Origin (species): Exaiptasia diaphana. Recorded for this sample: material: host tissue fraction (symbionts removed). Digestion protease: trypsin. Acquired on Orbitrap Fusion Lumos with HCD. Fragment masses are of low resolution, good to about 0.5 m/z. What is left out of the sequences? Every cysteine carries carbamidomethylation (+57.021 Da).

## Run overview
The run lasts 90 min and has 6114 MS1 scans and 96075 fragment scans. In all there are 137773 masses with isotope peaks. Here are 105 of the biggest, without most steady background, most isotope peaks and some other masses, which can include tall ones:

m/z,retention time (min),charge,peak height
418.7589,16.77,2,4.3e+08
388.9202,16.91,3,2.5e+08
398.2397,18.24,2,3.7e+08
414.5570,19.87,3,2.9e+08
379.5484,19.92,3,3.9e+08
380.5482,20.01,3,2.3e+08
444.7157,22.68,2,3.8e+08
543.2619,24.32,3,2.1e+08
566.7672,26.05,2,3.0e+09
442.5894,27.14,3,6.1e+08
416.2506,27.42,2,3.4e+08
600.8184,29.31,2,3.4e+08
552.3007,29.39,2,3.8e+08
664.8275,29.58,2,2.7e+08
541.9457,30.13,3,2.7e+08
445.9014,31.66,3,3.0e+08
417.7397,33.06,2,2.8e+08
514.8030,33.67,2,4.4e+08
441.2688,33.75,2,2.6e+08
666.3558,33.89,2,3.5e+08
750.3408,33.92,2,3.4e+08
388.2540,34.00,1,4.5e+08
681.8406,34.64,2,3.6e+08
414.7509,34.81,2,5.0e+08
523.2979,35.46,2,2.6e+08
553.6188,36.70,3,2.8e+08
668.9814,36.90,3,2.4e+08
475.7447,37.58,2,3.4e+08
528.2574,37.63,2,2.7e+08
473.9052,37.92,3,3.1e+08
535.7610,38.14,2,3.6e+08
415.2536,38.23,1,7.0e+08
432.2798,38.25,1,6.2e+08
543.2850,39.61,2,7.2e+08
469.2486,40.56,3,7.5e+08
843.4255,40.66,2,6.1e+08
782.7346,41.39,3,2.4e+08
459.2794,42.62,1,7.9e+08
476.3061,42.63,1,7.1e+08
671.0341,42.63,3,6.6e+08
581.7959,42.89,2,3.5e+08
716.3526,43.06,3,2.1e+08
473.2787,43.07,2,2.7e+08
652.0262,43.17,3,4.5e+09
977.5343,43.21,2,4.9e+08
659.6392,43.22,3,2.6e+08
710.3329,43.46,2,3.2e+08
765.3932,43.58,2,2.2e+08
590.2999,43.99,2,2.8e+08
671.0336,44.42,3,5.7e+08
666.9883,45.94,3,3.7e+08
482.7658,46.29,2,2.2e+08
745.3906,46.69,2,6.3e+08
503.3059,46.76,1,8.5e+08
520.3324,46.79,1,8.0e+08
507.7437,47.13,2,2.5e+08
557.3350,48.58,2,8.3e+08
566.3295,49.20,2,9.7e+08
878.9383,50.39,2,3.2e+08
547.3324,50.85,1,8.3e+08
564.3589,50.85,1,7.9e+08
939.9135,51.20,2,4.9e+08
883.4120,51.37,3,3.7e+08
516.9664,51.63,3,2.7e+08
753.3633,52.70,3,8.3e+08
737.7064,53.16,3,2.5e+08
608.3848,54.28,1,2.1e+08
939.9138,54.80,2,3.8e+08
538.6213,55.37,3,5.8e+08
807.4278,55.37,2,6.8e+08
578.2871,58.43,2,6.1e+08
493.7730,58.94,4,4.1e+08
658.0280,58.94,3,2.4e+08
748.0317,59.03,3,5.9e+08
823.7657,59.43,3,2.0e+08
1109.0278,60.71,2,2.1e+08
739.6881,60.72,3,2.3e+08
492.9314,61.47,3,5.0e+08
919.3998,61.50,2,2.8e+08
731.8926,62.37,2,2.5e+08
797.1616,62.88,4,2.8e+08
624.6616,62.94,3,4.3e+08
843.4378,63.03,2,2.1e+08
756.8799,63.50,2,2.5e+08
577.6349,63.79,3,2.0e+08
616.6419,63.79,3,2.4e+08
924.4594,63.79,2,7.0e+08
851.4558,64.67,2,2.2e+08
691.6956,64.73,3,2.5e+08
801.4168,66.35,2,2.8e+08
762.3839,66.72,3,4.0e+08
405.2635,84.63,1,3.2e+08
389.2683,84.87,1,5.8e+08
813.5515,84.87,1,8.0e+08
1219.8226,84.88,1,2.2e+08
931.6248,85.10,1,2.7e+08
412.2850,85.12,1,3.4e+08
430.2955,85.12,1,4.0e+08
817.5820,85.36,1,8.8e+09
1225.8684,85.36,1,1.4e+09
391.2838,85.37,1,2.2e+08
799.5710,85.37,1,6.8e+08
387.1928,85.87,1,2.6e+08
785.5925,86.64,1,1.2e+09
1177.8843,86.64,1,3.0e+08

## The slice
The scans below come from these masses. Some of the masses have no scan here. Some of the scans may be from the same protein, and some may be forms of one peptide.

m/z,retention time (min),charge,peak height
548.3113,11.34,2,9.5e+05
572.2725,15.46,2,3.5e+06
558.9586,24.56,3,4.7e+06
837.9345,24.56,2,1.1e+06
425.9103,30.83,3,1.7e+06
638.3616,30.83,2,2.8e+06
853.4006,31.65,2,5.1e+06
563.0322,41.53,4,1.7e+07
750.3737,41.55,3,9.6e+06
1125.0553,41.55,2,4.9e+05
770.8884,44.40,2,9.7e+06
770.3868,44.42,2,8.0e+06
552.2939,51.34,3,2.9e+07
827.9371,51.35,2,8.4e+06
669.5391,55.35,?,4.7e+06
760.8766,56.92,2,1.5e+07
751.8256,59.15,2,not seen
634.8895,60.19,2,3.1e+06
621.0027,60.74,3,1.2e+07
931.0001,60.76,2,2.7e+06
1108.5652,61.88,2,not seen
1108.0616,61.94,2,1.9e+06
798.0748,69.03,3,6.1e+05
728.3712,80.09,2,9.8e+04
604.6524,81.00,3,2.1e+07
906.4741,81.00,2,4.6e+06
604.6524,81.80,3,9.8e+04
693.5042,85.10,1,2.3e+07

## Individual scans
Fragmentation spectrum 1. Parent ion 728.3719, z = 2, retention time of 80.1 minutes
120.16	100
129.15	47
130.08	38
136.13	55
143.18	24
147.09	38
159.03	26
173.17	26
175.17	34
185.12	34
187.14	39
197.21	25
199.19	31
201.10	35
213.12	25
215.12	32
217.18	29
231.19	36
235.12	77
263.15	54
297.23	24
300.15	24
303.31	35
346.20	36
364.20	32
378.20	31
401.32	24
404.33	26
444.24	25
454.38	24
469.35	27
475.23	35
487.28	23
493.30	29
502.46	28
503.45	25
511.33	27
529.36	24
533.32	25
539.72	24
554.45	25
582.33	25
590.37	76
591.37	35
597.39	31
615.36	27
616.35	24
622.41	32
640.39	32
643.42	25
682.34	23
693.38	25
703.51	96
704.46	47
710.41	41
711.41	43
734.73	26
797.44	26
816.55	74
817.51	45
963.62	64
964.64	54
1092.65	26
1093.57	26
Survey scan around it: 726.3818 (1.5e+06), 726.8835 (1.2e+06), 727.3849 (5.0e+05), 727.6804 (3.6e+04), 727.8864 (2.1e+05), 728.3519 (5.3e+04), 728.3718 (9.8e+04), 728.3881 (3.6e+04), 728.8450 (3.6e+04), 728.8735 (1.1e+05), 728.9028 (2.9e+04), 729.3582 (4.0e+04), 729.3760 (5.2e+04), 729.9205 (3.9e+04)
Peak identities: 147.09 is y1 +K, 303.31 is y3 +GV, 404.33 is y4 +T, 533.32 is y5 +E, 590.37 is y6 +G, 703.51 is y7 +L, 816.55 is y8 +I, 963.62 is y9 +F, 1092.65 is y10 +E, 597.39 is y11²⁺ +T, 263.15 is b2 +DF, 364.20 is b3 +T, 493.30 is b4 +E, 640.39 is b5 +F, 129.15 is y1-H2O, 346.20 is b3-H2O, 475.23 is b4-H2O, 235.12 is a2, 120.16 is F immonium, 591.37 is y6 13C, 704.46 is y7 13C, 817.51 is y8 13C
Ranking:
1) DFTEFILGETGVK (99%)
From: protein disulfide-isomerase (A0A913Y074)

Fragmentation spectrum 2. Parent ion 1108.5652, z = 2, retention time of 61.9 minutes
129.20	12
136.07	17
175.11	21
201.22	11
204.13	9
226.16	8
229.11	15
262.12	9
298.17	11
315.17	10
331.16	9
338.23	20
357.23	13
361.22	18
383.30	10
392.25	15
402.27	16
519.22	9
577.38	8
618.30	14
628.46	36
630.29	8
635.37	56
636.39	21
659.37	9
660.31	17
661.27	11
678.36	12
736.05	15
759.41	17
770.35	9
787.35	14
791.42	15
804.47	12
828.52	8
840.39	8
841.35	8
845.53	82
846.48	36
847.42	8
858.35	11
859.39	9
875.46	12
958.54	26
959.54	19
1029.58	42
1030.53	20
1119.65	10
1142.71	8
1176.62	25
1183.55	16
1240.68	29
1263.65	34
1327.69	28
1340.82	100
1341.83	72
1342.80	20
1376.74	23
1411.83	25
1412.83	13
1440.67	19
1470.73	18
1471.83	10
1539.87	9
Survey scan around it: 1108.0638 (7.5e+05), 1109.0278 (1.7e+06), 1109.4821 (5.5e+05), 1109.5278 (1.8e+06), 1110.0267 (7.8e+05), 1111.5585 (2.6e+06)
Peak identities: 338.23 is y2 +YR, 635.37 is y5 +PAE, 845.53 is y7 +PI, 958.54 is y8 +L, 1029.58 is y9 +A, 1142.71 is y10 +I, 1340.82 is y12 +PT, 1411.83 is y13 +A, 1539.87 is y14 +Q, 804.47 is b7, 875.46 is b8 +A, 618.30 is y5-NH3, 828.52 is y7-NH3, 659.37 is b6-NH3, 787.35 is b7-NH3, 858.35 is b8-NH3, 1240.68 is b12-NH3, 175.11 is b2 or y1, 136.07 is Y immonium, 636.39 is y5 13C, 846.48 is y7 13C, 959.54 is y8 13C, 1030.53 is y9 13C, 1341.83 is y12 13C, 1412.83 is y13 13C
Ranking:
1) SSCLNNQAPTIALPIPAEYR selected as M+1 (99%)
From: Peptidase M12B domain-containing protein (A0A913XQA4)

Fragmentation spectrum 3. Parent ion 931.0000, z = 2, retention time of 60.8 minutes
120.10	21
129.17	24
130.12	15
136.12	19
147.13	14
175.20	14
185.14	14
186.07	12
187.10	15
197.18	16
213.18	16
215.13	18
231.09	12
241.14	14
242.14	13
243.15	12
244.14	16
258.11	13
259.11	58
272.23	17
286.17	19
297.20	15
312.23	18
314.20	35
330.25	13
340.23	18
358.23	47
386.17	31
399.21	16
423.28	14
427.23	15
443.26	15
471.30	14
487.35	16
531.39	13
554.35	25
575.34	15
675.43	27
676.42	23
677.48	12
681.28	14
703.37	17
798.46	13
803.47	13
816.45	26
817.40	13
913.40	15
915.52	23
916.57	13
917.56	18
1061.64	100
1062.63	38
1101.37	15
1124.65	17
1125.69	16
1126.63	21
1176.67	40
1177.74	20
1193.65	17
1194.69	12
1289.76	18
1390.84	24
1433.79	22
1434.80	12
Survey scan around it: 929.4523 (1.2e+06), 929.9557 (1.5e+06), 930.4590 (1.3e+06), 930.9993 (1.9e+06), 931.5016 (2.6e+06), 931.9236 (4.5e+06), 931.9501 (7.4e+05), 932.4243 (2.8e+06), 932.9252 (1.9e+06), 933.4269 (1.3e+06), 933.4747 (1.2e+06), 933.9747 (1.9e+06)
Peak identities: 147.13 is y1 +K, 487.35 is y4 +KIV, 1061.64 is y9, 531.39 is y9²⁺, 1176.67 is y10 +D, 1289.76 is y11 +L, 1390.84 is y12 +T, 259.11 is b2 +EE, 358.23 is b3 +V, 471.30 is b4 +L, 129.17 is y1-H2O, 241.14 is b2-H2O, 340.23 is b3-H2O, 554.35 is b5-H2O, 231.09 is a2, 330.25 is a3, 443.26 is a4, 120.10 is F immonium, 1062.63 is y9 13C, 1177.74 is y10 13C
Ranking:
1) EEVLTLDPTNFDKIVK (99%)
From: protein disulfide-isomerase (A0A913Y074)

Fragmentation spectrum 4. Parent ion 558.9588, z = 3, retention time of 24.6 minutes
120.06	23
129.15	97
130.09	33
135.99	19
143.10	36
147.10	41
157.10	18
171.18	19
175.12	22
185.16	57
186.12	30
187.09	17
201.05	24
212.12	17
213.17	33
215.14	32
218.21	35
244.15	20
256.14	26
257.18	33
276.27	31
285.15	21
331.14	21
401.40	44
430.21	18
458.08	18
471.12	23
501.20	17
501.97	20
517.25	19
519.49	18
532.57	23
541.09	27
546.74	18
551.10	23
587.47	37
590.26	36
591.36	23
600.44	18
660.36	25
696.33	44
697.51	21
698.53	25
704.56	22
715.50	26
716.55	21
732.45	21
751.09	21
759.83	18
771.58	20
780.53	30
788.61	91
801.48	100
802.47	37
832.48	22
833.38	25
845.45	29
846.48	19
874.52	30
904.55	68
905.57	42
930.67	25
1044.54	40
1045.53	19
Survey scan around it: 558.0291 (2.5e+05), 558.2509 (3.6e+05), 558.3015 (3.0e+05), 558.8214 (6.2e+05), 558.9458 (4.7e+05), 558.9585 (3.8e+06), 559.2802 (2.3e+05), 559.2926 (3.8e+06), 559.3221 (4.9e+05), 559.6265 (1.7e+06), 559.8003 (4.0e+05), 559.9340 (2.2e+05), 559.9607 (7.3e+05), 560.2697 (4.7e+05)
Peak identities: 147.10 is y1 +K, 218.21 is y2 +A, 331.14 is y3 +I, 430.21 is y4 +V, 590.26 is y5 +C, 801.48 is y7 +PN, 401.40 is y7²⁺, 1044.54 is y9 +NE, 660.36 is y11²⁺ +FK, 696.33 is y12²⁺ +A, 759.83 is y13²⁺ +Q, 788.61 is y14²⁺ +G, 157.10 is b2 +VG, 285.15 is b3 +Q, 874.52 is b8, 751.09 is y13-H2O²⁺, 257.18 is a3, 129.15 is a2 or y1-H2O, 120.06 is F immonium, 802.47 is y7 13C, 1045.53 is y9 13C
Ranking:
1) VGQAFKNEPNCVIAK (99%)
From: protein disulfide-isomerase (A0A913Y074)

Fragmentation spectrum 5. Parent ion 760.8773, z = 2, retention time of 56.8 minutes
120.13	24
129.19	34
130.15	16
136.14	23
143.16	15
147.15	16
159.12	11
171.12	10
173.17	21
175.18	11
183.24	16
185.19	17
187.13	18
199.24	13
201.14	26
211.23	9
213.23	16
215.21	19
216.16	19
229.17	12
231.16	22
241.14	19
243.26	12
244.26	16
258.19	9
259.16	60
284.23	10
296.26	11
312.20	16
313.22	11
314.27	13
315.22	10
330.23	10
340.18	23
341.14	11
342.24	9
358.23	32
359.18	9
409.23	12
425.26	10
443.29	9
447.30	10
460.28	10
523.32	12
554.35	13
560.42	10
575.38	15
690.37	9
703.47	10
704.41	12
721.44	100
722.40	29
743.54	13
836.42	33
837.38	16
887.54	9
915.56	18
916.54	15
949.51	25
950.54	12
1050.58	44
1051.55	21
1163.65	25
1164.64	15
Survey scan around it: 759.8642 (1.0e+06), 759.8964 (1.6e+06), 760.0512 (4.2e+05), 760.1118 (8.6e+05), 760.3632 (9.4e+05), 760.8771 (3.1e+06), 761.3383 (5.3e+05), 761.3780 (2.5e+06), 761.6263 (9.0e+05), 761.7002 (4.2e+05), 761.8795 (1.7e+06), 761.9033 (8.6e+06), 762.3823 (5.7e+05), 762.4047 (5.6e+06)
Relative to scan 3, the neutral mass is about 340.25 Da lighter. Recurring here: scan 3's b2, b3 and y1. Shifted by that mass: scan 3's y9 to 721.44 (y6 here), y10 to 836.42 (y7 here), y11 to 949.51 (y8 here), y12 to 1050.58 (y9 here).
Peak identities: 147.15 is y1 +K, 409.23 is y3 +FD, 523.32 is y4 +N, 721.44 is y6 +PT, 836.42 is y7 +D, 949.51 is y8 +L, 1050.58 is y9 +T, 1163.65 is y10 +L, 259.16 is b2 +EE, 358.23 is b3 +V, 129.19 is y1-H2O, 704.41 is y6-NH3, 241.14 is b2-H2O, 340.18 is b3-H2O, 554.35 is b5-H2O, 231.16 is a2, 330.23 is a3, 443.29 is a4, 120.13 is F immonium, 359.18 is b3 13C, 722.40 is y6 13C, 837.38 is y7 13C, 950.54 is y8 13C, 1051.55 is y9 13C, 1164.64 is y10 13C
Ranking:
1) EEVLTLDPTNFDK (99%)
From: protein disulfide-isomerase (A0A913Y074)

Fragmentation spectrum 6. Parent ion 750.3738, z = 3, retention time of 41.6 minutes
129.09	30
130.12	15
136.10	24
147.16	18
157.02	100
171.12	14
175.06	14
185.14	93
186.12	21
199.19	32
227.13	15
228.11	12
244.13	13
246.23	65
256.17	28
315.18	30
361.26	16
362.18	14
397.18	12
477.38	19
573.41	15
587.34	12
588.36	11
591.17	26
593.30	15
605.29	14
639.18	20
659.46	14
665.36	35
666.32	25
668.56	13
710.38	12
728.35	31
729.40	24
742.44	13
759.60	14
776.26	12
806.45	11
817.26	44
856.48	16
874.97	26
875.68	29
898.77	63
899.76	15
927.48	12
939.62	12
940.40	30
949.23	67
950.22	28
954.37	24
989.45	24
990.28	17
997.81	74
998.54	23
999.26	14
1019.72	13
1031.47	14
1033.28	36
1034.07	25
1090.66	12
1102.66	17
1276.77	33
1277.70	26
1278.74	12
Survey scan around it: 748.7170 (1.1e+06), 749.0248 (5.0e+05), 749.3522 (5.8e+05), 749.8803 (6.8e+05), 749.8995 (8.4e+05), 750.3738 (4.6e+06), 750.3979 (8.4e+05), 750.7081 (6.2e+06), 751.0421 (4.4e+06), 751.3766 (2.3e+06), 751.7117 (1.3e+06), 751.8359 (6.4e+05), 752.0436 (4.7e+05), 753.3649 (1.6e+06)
Peak identities: 147.16 is y1 +K, 246.23 is y2 +V, 361.26 is y3 +D, 591.17 is y5 +TE, 728.35 is y6 +H, 856.48 is y7 +K, 1090.66 is y9 +AY, 1276.77 is y11 +GE, 759.60 is y13²⁺ +QL, 817.26 is y14²⁺ +D, 898.77 is y15²⁺ +Y, 949.23 is y16²⁺ +T, 997.81 is y17²⁺ +P, 665.36 is y17³⁺, 1033.28 is y18²⁺ +A, 185.14 is b2 +AL, 256.17 is b3 +A, 129.09 is y1-H2O, 710.38 is y6-H2O, 157.02 is a2, 136.10 is Y immonium, 1277.70 is y11 13C
Ranking:
1) ALAPTYDQLGEAYKHTEDVK (99%)
From: protein disulfide-isomerase (A0A913Y074)

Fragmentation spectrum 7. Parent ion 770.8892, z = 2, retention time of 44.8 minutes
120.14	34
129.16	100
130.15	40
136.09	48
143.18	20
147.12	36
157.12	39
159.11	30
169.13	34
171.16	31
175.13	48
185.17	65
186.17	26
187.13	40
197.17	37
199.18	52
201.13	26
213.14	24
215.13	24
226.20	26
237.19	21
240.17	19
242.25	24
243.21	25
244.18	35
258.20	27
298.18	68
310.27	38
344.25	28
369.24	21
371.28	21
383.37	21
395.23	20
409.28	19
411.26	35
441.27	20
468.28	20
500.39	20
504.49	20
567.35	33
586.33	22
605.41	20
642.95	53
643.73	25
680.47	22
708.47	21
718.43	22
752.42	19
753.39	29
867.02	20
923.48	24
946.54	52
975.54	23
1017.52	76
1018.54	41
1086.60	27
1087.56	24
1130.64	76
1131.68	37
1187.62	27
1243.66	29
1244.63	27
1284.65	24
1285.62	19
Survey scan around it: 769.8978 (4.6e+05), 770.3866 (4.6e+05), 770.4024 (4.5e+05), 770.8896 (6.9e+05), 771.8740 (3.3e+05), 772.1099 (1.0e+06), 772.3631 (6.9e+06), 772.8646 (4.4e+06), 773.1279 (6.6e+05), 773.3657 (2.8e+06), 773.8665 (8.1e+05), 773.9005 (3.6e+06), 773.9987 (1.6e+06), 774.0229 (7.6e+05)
Peak identities: 147.12 is y1 +K, 310.27 is y2 +Y, 567.35 is y5 +GEA, 680.47 is y6 +L, 923.48 is y8 +DQ, 1086.60 is y9 +Y, 1187.62 is y10 +T, 1284.65 is y11 +P, 642.95 is y11²⁺, 185.17 is b2 +AL, 129.16 is y1-H2O, 157.12 is a2, 136.09 is Y immonium, 1087.56 is y9 13C, 1285.62 is y11 13C
Ranking:
1) ALAPTYDQLGEAYK selected as M+1 (99%)
From: protein disulfide-isomerase (A0A913Y074)

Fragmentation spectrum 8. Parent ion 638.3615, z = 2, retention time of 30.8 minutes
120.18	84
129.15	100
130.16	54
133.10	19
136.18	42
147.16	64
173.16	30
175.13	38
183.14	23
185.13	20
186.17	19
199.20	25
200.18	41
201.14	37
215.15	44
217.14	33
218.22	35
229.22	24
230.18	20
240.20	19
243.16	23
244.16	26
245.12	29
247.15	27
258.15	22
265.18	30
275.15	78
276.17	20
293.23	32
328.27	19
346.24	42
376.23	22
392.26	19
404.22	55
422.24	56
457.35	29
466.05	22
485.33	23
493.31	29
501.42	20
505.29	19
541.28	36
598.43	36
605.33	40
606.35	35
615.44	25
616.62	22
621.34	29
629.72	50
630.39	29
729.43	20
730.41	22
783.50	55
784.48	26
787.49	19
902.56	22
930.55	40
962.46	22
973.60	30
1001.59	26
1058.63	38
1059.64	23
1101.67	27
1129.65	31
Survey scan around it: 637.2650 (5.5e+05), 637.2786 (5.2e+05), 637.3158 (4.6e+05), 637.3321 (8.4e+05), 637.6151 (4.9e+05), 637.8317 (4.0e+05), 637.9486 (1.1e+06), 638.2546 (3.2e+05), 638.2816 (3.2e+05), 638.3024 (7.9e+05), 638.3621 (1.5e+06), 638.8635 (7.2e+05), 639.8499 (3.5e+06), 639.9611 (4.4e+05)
Peak identities: 147.16 is y1 +K, 218.22 is y2 +A, 275.15 is y3 +G, 346.24 is y4 +A, 493.31 is y5 +F, 621.34 is y6 +Q, 258.15 is b2 +RT, 485.33 is b4 +NI, 598.43 is b5 +L, 783.50 is b7 +GQ, 392.26 is b7²⁺, 930.55 is b8 +F, 466.05 is b8²⁺, 1001.59 is b9 +A, 1058.63 is b10 +G, 1129.65 is b11 +A, 200.18 is y2-H2O, 240.20 is b2-H2O, 457.35 is a4, 902.56 is a8, 129.15 is a1 or y1-H2O, 328.27 is y4-H2O or b6²⁺, 1101.67 is y11-H2O or a11, 629.72 is p-H2O²⁺, 120.18 is F immonium, 784.48 is b7 13C, 1059.64 is b10 13C
Ranking:
1) RTNILGQFAGAK (99%)
From: protein disulfide-isomerase (A0A913Y074)

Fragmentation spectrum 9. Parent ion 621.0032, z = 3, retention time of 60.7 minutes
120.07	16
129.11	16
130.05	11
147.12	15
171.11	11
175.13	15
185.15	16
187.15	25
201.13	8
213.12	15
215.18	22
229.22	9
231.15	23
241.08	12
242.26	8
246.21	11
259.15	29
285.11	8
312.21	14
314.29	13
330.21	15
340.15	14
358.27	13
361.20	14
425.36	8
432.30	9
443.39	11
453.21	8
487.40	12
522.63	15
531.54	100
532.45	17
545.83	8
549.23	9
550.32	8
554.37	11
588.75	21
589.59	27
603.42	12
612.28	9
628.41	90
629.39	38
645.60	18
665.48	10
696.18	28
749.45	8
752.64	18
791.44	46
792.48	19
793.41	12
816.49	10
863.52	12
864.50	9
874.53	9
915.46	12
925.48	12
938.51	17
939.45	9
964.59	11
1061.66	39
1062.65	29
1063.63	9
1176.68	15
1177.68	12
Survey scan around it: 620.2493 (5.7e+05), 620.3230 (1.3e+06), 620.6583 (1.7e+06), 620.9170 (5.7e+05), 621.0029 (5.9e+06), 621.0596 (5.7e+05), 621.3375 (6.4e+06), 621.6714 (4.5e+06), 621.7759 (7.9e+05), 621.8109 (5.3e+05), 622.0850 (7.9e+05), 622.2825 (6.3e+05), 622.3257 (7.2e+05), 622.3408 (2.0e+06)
The same neutral mass as scan 3, at another charge and at about the same time. Recurring here: that scan's b2, b3, y1, y4, y9, y9²⁺ and y10.
Peak identities: 147.12 is y1 +K, 246.21 is y2 +V, 487.40 is y4 +KI, 749.45 is y6 +FD, 863.52 is y7 +N, 432.30 is y7²⁺, 964.59 is y8 +T, 1061.66 is y9 +P, 531.54 is y9²⁺, 1176.68 is y10 +D, 588.75 is y10²⁺, 645.60 is y11²⁺ +L, 696.18 is y12²⁺ +T, 752.64 is y13²⁺ +L, 259.15 is b2 +EE, 358.27 is b3 +V, 129.11 is y1-H2O, 229.22 is y2-NH3, 241.08 is b2-H2O, 340.15 is b3-H2O, 453.21 is b4-H2O, 554.37 is b5-H2O, 231.15 is a2, 330.21 is a3, 120.07 is F immonium, 1062.65 is y9 13C, 1177.68 is y10 13C
Ranking:
1) EEVLTLDPTNFDKIVK (99%)
From: protein disulfide-isomerase (A0A913Y074)

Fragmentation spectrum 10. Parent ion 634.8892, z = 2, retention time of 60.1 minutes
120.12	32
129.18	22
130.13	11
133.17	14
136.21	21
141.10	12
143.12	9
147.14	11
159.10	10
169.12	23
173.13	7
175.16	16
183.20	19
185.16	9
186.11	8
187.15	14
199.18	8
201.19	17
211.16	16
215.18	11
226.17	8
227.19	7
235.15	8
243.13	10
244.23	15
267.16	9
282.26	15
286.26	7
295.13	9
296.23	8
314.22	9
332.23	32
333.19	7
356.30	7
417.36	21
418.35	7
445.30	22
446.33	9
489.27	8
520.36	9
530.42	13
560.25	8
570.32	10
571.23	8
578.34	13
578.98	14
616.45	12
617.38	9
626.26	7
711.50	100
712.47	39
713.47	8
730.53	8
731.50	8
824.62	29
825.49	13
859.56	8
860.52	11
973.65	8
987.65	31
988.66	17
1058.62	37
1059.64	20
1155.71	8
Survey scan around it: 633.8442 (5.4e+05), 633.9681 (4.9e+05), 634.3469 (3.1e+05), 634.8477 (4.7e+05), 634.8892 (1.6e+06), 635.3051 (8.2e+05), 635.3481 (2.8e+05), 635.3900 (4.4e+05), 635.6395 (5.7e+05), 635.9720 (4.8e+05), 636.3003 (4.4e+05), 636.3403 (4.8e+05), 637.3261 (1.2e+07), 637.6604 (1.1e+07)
Peak identities: 175.16 is y1 +R, 711.50 is y6, 356.30 is y6²⁺, 824.62 is y7 +L, 987.65 is y8 +Y, 1058.62 is y9 +A, 1155.71 is y10 +P, 578.34 is y10²⁺, 211.16 is b2 +LP, 282.26 is b3 +A, 445.30 is b4 +Y, 183.20 is a2, 417.36 is a4, 136.21 is Y immonium, 446.33 is b4 13C, 712.47 is y6 13C, 825.49 is y7 13C, 988.66 is y8 13C, 1059.64 is y9 13C
Ranking:
1) LPAYLPVQLVR (99%)
From: Ubiquitin carboxyl-terminal hydrolase (A0A913XF12)

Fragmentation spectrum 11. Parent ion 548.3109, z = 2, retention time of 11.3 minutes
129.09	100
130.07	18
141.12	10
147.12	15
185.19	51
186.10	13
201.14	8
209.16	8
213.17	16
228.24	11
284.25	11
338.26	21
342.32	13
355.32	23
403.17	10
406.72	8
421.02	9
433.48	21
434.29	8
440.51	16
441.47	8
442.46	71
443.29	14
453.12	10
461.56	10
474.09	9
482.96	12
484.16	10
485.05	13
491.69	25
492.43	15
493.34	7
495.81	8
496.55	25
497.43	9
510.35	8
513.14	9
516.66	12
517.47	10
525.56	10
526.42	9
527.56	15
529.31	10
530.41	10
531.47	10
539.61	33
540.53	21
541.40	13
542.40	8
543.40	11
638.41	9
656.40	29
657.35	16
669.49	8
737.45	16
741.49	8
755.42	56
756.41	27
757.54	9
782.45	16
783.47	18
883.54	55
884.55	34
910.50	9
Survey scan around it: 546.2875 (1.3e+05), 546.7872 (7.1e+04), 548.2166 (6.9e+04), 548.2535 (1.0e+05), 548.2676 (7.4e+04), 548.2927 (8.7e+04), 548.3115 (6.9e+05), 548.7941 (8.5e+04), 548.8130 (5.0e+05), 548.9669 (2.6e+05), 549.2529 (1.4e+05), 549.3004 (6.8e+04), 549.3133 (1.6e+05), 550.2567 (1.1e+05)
Peak identities: 147.12 is y1 +K, 284.25 is y2 +H, 355.32 is y3 +A, 656.40 is y6 +DAD, 755.42 is y7 +V, 883.54 is y8 +K, 442.46 is y8²⁺, 213.17 is b2 +IV, 440.51 is b4 +KV, 741.49 is b7 +DAD, 129.09 is y1-H2O, 338.26 is y3-NH3, 638.41 is y6-H2O, 737.45 is y7-H2O, 185.19 is a2, 539.61 is p-H2O²⁺, 657.35 is y6 13C, 756.41 is y7 13C, 884.55 is y8 13C
Ranking:
1) IVKVDADAHK (99%)
From: protein disulfide-isomerase (A0A913Y074)

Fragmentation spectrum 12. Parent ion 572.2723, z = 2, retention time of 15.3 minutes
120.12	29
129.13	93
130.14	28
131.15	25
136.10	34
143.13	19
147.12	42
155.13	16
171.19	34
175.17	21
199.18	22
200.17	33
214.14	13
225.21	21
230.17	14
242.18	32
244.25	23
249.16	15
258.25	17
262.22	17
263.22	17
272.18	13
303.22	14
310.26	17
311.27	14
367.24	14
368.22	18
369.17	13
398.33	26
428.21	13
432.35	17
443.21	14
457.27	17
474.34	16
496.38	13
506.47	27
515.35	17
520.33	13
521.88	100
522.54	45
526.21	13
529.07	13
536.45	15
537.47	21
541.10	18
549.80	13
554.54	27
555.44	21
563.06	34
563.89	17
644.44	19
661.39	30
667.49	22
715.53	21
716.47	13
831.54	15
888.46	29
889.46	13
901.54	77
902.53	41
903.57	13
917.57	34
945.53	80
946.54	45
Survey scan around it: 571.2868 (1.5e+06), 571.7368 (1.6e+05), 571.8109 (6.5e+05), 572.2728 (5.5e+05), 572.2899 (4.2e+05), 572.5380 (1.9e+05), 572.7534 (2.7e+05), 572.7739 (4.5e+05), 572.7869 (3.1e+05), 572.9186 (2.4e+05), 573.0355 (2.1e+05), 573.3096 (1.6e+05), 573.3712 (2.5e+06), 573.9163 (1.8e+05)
Peak identities: 175.17 is y1 +R, 303.22 is y3 +AG, 432.35 is y4 +E, 661.39 is y6 +ND, 831.54 is y8 +GL, 888.46 is y9 +G, 945.53 is y10 +G, 521.88 is y11²⁺ +P, 199.18 is b2 +TP, 214.14 is y2-H2O, 171.19 is a2, 563.06 is p-H2O²⁺, 889.46 is y9 13C, 946.54 is y10 13C
Ranking:
1) TPGGGLNDEAGR (95%)
From: protein disulfide-isomerase (A0A913Y074)

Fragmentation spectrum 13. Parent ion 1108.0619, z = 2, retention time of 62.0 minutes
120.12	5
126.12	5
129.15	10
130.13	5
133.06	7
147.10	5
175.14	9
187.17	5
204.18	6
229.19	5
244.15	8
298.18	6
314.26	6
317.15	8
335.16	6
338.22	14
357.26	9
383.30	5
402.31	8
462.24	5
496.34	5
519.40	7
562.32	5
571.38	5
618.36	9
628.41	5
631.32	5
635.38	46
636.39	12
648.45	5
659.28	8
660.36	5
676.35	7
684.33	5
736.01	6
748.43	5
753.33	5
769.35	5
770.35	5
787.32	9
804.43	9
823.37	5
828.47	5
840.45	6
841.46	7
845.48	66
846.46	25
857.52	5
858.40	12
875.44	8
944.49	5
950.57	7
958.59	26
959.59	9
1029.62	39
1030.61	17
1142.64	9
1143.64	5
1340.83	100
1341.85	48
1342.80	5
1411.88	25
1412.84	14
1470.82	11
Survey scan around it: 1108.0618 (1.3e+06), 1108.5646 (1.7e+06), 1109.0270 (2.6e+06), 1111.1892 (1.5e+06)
Peak identities: 338.22 is y2 +YR, 635.38 is y5 +PAE, 748.43 is y6 +I, 845.48 is y7 +P, 958.59 is y8 +L, 1029.62 is y9 +A, 1142.64 is y10 +I, 1340.83 is y12 +PT, 1411.88 is y13 +A, 335.16 is b3 +SSC, 562.32 is b5 +LN, 676.35 is b6 +N, 804.43 is b7 +Q, 875.44 is b8 +A, 618.36 is y5-NH3, 828.47 is y7-NH3, 317.15 is b3-H2O, 659.28 is b6-NH3, 787.32 is b7-NH3, 857.52 is b8-H2O, 858.40 is b8-NH3, 147.10 is a2, 648.45 is a6, 944.49 is a9, 175.14 is b2 or y1, 636.39 is y5 13C, 846.46 is y7 13C, 959.59 is y8 13C, 1030.61 is y9 13C, 1143.64 is y10 13C, 1341.85 is y12 13C, 1412.84 is y13 13C
Ranking:
1) SSCLNNQAPTIALPIPAEYR (99%)
From: Peptidase M12B domain-containing protein (A0A913XQA4)

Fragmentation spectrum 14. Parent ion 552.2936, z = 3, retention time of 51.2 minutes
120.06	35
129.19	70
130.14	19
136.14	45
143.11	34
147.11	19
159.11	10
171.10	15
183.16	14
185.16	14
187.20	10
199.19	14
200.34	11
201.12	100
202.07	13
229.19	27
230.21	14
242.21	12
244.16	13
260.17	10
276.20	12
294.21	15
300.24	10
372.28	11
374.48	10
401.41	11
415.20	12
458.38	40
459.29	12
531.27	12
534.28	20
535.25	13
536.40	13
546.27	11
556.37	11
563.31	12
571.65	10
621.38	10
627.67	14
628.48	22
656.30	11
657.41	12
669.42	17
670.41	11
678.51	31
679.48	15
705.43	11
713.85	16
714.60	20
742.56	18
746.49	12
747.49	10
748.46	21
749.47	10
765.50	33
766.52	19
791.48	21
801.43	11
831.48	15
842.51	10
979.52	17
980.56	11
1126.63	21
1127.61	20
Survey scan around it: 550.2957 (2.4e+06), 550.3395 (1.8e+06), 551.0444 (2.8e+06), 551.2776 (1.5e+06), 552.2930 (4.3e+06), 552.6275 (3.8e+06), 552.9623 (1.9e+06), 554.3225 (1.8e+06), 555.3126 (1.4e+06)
Peak identities: 147.11 is y1 +K, 260.17 is y2 +I, 458.38 is y4 +PT, 621.38 is y5 +Y, 765.50 is y7 +SG, 979.52 is y9 +DV, 1126.63 is y10 +F, 229.19 is b2 +DL, 300.24 is b3 +A, 401.41 is b4 +T, 791.48 is b7 +KFD, 129.19 is y1-H2O, 242.21 is y2-H2O, 748.46 is y7-NH3, 201.12 is a2, 678.51 is y6 or y12²⁺, 120.06 is F immonium, 136.14 is Y immonium, 459.29 is y4 13C, 749.47 is y7-NH3 13C, 766.52 is y7 13C, 980.56 is y9 13C
Ranking:
1) DLATKFDVSGYPTIK (99%)
From: protein disulfide-isomerase (A0A913Y074)

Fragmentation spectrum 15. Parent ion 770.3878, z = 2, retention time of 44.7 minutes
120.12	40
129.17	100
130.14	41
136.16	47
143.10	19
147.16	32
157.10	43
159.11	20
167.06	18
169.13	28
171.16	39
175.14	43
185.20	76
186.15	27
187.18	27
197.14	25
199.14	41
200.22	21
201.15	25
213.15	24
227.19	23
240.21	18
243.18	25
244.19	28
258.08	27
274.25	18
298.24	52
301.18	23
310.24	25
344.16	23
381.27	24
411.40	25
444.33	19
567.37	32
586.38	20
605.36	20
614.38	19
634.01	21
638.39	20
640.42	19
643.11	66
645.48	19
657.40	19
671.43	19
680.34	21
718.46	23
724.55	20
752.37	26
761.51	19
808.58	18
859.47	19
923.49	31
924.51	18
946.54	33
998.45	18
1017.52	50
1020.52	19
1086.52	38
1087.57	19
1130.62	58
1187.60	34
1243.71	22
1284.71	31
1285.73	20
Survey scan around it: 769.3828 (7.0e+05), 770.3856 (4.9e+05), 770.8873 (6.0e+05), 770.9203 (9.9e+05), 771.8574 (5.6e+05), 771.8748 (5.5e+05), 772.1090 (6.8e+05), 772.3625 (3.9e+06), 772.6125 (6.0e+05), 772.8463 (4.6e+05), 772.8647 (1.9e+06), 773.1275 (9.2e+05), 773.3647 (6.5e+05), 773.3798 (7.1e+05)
Against scan 6, this peptide measures about 709.34 Da lighter. Recurring here: that scan's b2 and y1. Shifted by that mass, divided by the ion's charge: scan 6's y9 to 381.27 (y3 here), y11 to 567.37 (y5 here), y17²⁺ to 643.11 (y11²⁺ here).
Peak identities: 147.16 is y1 +K, 310.24 is y2 +Y, 381.27 is y3 +A, 567.37 is y5 +GE, 680.34 is y6 +L, 808.58 is y7 +Q, 923.49 is y8 +D, 1086.52 is y9 +Y, 1187.60 is y10 +T, 1284.71 is y11 +P, 643.11 is y11²⁺, 185.20 is b2 +AL, 129.17 is y1-H2O, 634.01 is y11-H2O²⁺, 167.06 is b2-H2O, 157.10 is a2, 761.51 is p-H2O²⁺, 136.16 is Y immonium, 924.51 is y8 13C, 1087.57 is y9 13C, 1285.73 is y11 13C
Ranking:
1) ALAPTYDQLGEAYK (99%)
From: protein disulfide-isomerase (A0A913Y074)

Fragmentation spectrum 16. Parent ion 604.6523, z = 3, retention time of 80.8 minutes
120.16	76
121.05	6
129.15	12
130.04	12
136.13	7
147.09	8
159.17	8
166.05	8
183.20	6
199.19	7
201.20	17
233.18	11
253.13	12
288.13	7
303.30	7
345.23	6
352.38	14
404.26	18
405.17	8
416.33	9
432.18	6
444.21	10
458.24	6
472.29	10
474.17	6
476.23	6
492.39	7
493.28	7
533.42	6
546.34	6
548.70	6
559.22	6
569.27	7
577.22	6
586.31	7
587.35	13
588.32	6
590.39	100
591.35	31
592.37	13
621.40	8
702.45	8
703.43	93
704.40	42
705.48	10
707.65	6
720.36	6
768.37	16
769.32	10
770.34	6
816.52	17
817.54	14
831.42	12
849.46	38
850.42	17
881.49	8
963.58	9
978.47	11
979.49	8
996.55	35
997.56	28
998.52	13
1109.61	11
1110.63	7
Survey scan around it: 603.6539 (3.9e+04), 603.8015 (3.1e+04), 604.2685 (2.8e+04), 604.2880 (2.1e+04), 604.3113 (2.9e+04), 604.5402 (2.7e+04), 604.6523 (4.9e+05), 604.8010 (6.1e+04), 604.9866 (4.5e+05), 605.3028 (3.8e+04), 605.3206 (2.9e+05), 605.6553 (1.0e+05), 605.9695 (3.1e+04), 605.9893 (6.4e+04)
Relative to scan 1, this peptide measures about 356.21 Da heavier. Shared peaks include that scan's y1, y3, y4, y5, y6, y7, y8 and y9. Moved by the same mass: that scan's b3 to 720.36 (b6 here), b4 to 849.46 (b7 here), b5 to 996.55 (b8 here).
Peak identities: 147.09 is y1 +K, 303.30 is y3 +GV, 404.26 is y4 +T, 533.42 is y5 +E, 590.39 is y6 +G, 703.43 is y7 +L, 352.38 is y7²⁺, 816.52 is y8 +I, 963.58 is y9 +F, 472.29 is b4, 720.36 is b6 +FT, 849.46 is b7 +E, 996.55 is b8 +F, 1109.61 is b9 +I, 129.15 is y1-H2O, 702.45 is b6-H2O, 831.42 is b7-H2O, 978.47 is b8-H2O, 201.20 is a2, 120.16 is F immonium, 591.35 is y6 13C, 704.40 is y7 13C, 850.42 is b7 13C, 979.49 is b8-H2O 13C, 997.56 is b8 13C, 1110.63 is b9 13C
Ranking:
1) DLKDFTEFILGETGVK (99%)
From: protein disulfide-isomerase (A0A913Y074)

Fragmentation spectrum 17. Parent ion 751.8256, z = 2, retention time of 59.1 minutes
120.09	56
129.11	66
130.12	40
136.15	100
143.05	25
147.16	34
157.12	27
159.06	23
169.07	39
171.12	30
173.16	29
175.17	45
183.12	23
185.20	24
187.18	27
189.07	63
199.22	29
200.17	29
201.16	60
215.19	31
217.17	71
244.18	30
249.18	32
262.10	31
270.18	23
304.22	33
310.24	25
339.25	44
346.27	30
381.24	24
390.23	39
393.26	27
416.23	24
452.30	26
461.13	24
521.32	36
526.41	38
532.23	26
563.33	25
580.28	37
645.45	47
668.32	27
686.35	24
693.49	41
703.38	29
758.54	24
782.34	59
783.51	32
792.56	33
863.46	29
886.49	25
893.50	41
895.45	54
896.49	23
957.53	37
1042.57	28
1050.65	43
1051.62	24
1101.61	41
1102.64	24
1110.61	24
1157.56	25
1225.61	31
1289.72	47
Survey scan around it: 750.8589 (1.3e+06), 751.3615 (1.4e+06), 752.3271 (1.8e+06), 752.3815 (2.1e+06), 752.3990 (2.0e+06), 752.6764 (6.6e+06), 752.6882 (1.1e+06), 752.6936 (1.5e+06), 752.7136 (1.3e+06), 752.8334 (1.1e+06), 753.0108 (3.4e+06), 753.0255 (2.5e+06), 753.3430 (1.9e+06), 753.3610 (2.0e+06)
Peak identities: 147.16 is y1 +K, 390.23 is y3 +NE, 521.32 is y4 +M, 668.32 is y5 +F, 782.34 is y6 +N, 895.45 is y7 +I, 1042.57 is y8 +F, 1157.56 is y9 +D, 217.17 is b2 +SE, 346.27 is b3 +E, 461.13 is b4 +D, 129.11 is y1-H2O, 199.22 is b2-H2O, 703.38 is b6-H2O, 189.07 is a2, 580.28 is a5, 120.09 is F immonium, 783.51 is y6 13C, 896.49 is y7 13C
Ranking:
1) SEEDFINFMNEK (99%)
From: protein disulfide-isomerase (A0A913Y074)

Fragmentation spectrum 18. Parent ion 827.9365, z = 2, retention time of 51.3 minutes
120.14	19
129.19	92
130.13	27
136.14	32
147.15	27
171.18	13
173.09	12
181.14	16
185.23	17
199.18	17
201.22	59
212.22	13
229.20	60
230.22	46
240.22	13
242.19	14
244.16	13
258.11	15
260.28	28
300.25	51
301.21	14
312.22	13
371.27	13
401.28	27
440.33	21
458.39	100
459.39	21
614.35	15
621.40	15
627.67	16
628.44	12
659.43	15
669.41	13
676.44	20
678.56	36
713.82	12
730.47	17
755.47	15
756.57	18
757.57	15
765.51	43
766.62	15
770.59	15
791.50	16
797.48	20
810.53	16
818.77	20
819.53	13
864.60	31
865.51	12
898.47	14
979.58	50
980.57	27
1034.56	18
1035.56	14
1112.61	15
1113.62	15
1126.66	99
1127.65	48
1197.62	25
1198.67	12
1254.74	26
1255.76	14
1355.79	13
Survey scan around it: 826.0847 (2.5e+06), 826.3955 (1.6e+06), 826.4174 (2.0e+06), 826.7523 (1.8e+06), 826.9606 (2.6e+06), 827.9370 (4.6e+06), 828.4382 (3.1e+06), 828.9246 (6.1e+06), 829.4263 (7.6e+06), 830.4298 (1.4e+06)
The same neutral mass as scan 14, at another charge and at about the same time. The peaks in common include that scan's b7, y1, y2, y4, y5, y7, y9 and y10.
Peak identities: 147.15 is y1 +K, 260.28 is y2 +I, 458.39 is y4 +PT, 621.40 is y5 +Y, 765.51 is y7 +SG, 864.60 is y8 +V, 979.58 is y9 +D, 1126.66 is y10 +F, 1254.74 is y11 +K, 1355.79 is y12 +T, 770.59 is y14²⁺ +LA, 229.20 is b2 +DL, 300.25 is b3 +A, 401.28 is b4 +T, 676.44 is b6 +KF, 791.50 is b7 +D, 1034.56 is b10 +VSG, 1197.62 is b11 +Y, 129.19 is y1-H2O, 242.19 is y2-H2O, 440.33 is y4-H2O, 659.43 is b6-NH3, 201.22 is a2, 678.56 is y6 or y12²⁺, 120.14 is F immonium, 136.14 is Y immonium, 459.39 is y4 13C, 766.62 is y7 13C, 865.51 is y8 13C, 980.57 is y9 13C, 1035.56 is b10 13C, 1127.65 is y10 13C, 1198.67 is b11 13C, 1255.76 is y11 13C
Ranking:
1) DLATKFDVSGYPTIK (99%)
From: protein disulfide-isomerase (A0A913Y074)

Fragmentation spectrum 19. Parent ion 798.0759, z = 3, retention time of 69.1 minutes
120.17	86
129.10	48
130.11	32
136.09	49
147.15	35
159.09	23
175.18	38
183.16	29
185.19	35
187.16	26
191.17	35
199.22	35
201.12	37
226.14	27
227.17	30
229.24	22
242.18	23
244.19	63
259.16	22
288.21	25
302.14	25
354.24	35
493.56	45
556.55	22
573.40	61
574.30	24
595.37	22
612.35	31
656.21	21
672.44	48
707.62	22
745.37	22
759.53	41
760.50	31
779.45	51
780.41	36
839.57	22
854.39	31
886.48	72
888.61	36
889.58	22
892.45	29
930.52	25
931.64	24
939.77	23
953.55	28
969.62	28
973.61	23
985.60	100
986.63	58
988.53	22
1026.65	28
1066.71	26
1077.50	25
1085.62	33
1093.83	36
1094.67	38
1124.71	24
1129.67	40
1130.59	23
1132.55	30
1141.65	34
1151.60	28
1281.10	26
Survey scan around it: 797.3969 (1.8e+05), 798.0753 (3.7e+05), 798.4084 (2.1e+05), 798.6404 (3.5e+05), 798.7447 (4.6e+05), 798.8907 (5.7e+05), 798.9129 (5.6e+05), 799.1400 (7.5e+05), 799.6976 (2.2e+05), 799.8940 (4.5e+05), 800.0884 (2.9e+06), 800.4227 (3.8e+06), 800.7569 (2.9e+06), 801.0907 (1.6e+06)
Peak identities: 175.18 is y1 +R, 288.21 is y2 +L, 573.40 is y5 +TLA, 672.44 is y6 +V, 759.53 is y7 +S, 888.61 is y8 +E, 985.60 is y9 +P, 493.56 is y9²⁺, 1129.67 is y11 +GS, 302.14 is b3 +FPG, 227.17 is b2-H2O, 930.52 is b10-H2O, 1132.55 is b12-H2O, 120.17 is F immonium, 574.30 is y5 13C, 889.58 is y8 13C, 986.63 is y9 13C, 1130.59 is y11 13C
Ranking:
1) FPGQLGFGGSDSLGSPESVTLALR (90%)
From: Ubiquitin carboxyl-terminal hydrolase (A0A913XF12)

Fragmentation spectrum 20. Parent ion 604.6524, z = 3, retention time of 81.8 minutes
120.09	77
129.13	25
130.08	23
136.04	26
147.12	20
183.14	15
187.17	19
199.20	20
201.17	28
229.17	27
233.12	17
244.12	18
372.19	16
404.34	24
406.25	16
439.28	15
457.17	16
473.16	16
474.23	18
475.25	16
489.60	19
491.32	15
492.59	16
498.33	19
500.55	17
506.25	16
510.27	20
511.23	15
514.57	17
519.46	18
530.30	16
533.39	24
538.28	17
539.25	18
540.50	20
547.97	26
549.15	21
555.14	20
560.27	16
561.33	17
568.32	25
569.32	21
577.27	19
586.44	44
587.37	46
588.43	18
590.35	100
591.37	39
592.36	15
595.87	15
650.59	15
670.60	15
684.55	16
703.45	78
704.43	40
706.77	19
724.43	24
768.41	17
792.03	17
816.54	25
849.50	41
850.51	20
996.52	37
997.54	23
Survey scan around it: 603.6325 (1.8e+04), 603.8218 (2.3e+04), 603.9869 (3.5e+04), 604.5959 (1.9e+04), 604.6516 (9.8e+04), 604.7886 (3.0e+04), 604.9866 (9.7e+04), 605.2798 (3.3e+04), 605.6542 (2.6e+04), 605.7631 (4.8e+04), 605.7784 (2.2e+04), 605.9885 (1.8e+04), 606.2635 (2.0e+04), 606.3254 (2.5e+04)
The same precursor as scan 16. The peaks in common include scan 16's b7, b8, y1, y4, y5, y6, y7 and y8.
Peak identities: 147.12 is y1 +K, 404.34 is y4 +TGV, 533.39 is y5 +E, 590.35 is y6 +G, 703.45 is y7 +L, 816.54 is y8 +I, 229.17 is b2 +DL, 849.50 is b7, 996.52 is b8 +F, 129.13 is y1-H2O, 201.17 is a2, 120.09 is F immonium, 591.37 is y6 13C, 704.43 is y7 13C, 850.51 is b7 13C, 997.54 is b8 13C
Ranking:
1) DLKDFTEFILGETGVK (99%)
From: protein disulfide-isomerase (A0A913Y074)

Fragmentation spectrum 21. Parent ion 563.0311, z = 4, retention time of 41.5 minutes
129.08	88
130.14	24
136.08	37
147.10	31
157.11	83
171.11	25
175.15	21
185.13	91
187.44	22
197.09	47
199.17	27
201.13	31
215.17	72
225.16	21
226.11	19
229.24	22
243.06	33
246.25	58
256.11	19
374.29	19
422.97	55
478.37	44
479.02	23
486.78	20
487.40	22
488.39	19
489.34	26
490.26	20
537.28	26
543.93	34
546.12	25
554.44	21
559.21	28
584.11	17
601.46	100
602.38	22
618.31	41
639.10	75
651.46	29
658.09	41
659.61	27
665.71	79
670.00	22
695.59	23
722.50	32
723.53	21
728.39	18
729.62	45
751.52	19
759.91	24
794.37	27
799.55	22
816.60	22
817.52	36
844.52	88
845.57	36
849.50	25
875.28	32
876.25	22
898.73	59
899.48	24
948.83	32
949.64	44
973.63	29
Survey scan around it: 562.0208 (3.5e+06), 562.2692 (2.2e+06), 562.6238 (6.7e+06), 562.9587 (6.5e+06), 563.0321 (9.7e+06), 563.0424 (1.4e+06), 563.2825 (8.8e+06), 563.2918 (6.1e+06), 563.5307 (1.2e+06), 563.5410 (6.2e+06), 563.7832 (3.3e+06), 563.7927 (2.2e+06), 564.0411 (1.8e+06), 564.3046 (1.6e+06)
Same neutral mass as scan 6, at another charge and at about the same time. The peaks in common include that scan's b2, b3, y1, y2, y6, y15²⁺, y16²⁺ and y17³⁺.
Peak identities: 147.10 is y1 +K, 246.25 is y2 +V, 728.39 is y6, 639.10 is y11²⁺, 695.59 is y12²⁺ +L, 898.73 is y15²⁺ +YDQ, 948.83 is y16²⁺ +T, 665.71 is y17³⁺ +P, 185.13 is b2 +AL, 256.11 is b3 +A, 973.63 is b9, 129.08 is y1-H2O, 229.24 is y2-NH3, 157.11 is a2, 136.08 is Y immonium
Ranking:
1) ALAPTYDQLGEAYKHTEDVK (99%)
From: protein disulfide-isomerase (A0A913Y074)

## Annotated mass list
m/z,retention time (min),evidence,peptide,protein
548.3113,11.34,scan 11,IVKVDADAHK,protein disulfide-isomerase (A0A913Y074)
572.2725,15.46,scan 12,TPGGGLNDEAGR,protein disulfide-isomerase (A0A913Y074)
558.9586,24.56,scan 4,VGQAFKNEPNCVIAK,protein disulfide-isomerase (A0A913Y074)
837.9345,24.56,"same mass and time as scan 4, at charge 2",VGQAFKNEPNCVIAK,protein disulfide-isomerase (A0A913Y074)
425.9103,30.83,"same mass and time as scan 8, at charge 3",RTNILGQFAGAK,protein disulfide-isomerase (A0A913Y074)
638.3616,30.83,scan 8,RTNILGQFAGAK,protein disulfide-isomerase (A0A913Y074)
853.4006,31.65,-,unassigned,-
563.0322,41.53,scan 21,ALAPTYDQLGEAYKHTEDVK,protein disulfide-isomerase (A0A913Y074)
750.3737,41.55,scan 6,ALAPTYDQLGEAYKHTEDVK,protein disulfide-isomerase (A0A913Y074)
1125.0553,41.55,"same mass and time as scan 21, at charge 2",ALAPTYDQLGEAYKHTEDVK,protein disulfide-isomerase (A0A913Y074)
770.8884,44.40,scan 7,ALAPTYDQLGEAYK selected as M+1,protein disulfide-isomerase (A0A913Y074)
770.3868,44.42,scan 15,ALAPTYDQLGEAYK,protein disulfide-isomerase (A0A913Y074)
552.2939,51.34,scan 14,DLATKFDVSGYPTIK,protein disulfide-isomerase (A0A913Y074)
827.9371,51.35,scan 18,DLATKFDVSGYPTIK,protein disulfide-isomerase (A0A913Y074)
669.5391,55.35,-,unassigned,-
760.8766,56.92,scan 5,EEVLTLDPTNFDK,protein disulfide-isomerase (A0A913Y074)
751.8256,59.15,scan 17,SEEDFINFMNEK,protein disulfide-isomerase (A0A913Y074)
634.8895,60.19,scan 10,LPAYLPVQLVR,Ubiquitin carboxyl-terminal hydrolase (A0A913XF12)
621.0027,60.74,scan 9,EEVLTLDPTNFDKIVK,protein disulfide-isomerase (A0A913Y074)
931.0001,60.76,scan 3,EEVLTLDPTNFDKIVK,protein disulfide-isomerase (A0A913Y074)
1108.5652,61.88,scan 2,SSCLNNQAPTIALPIPAEYR selected as M+1,Peptidase M12B domain-containing protein (A0A913XQA4)
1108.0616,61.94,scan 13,SSCLNNQAPTIALPIPAEYR,Peptidase M12B domain-containing protein (A0A913XQA4)
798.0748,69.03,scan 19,FPGQLGFGGSDSLGSPESVTLALR,Ubiquitin carboxyl-terminal hydrolase (A0A913XF12)
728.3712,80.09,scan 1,DFTEFILGETGVK,protein disulfide-isomerase (A0A913Y074)
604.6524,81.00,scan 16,DLKDFTEFILGETGVK,protein disulfide-isomerase (A0A913Y074)
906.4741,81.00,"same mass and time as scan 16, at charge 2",DLKDFTEFILGETGVK,protein disulfide-isomerase (A0A913Y074)
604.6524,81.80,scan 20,DLKDFTEFILGETGVK,protein disulfide-isomerase (A0A913Y074)
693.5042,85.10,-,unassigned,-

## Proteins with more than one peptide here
- Scans 1, 3, 4, 5, 6, 7, 8, 9, 11, 12, 14, 15, 16, 17, 18, 20 and 21: 12 peptides of protein disulfide-isomerase (A0A913Y074). These scans cover residues 60-104, 121-136, 144-159, 187-201, 240-251, 257-268 and 350-361 of its 365 residues.
- Scans 10 and 19: 2 peptides of Ubiquitin carboxyl-terminal hydrolase (A0A913XF12). These scans cover residues 136-159 and 318-328 of its 502 residues.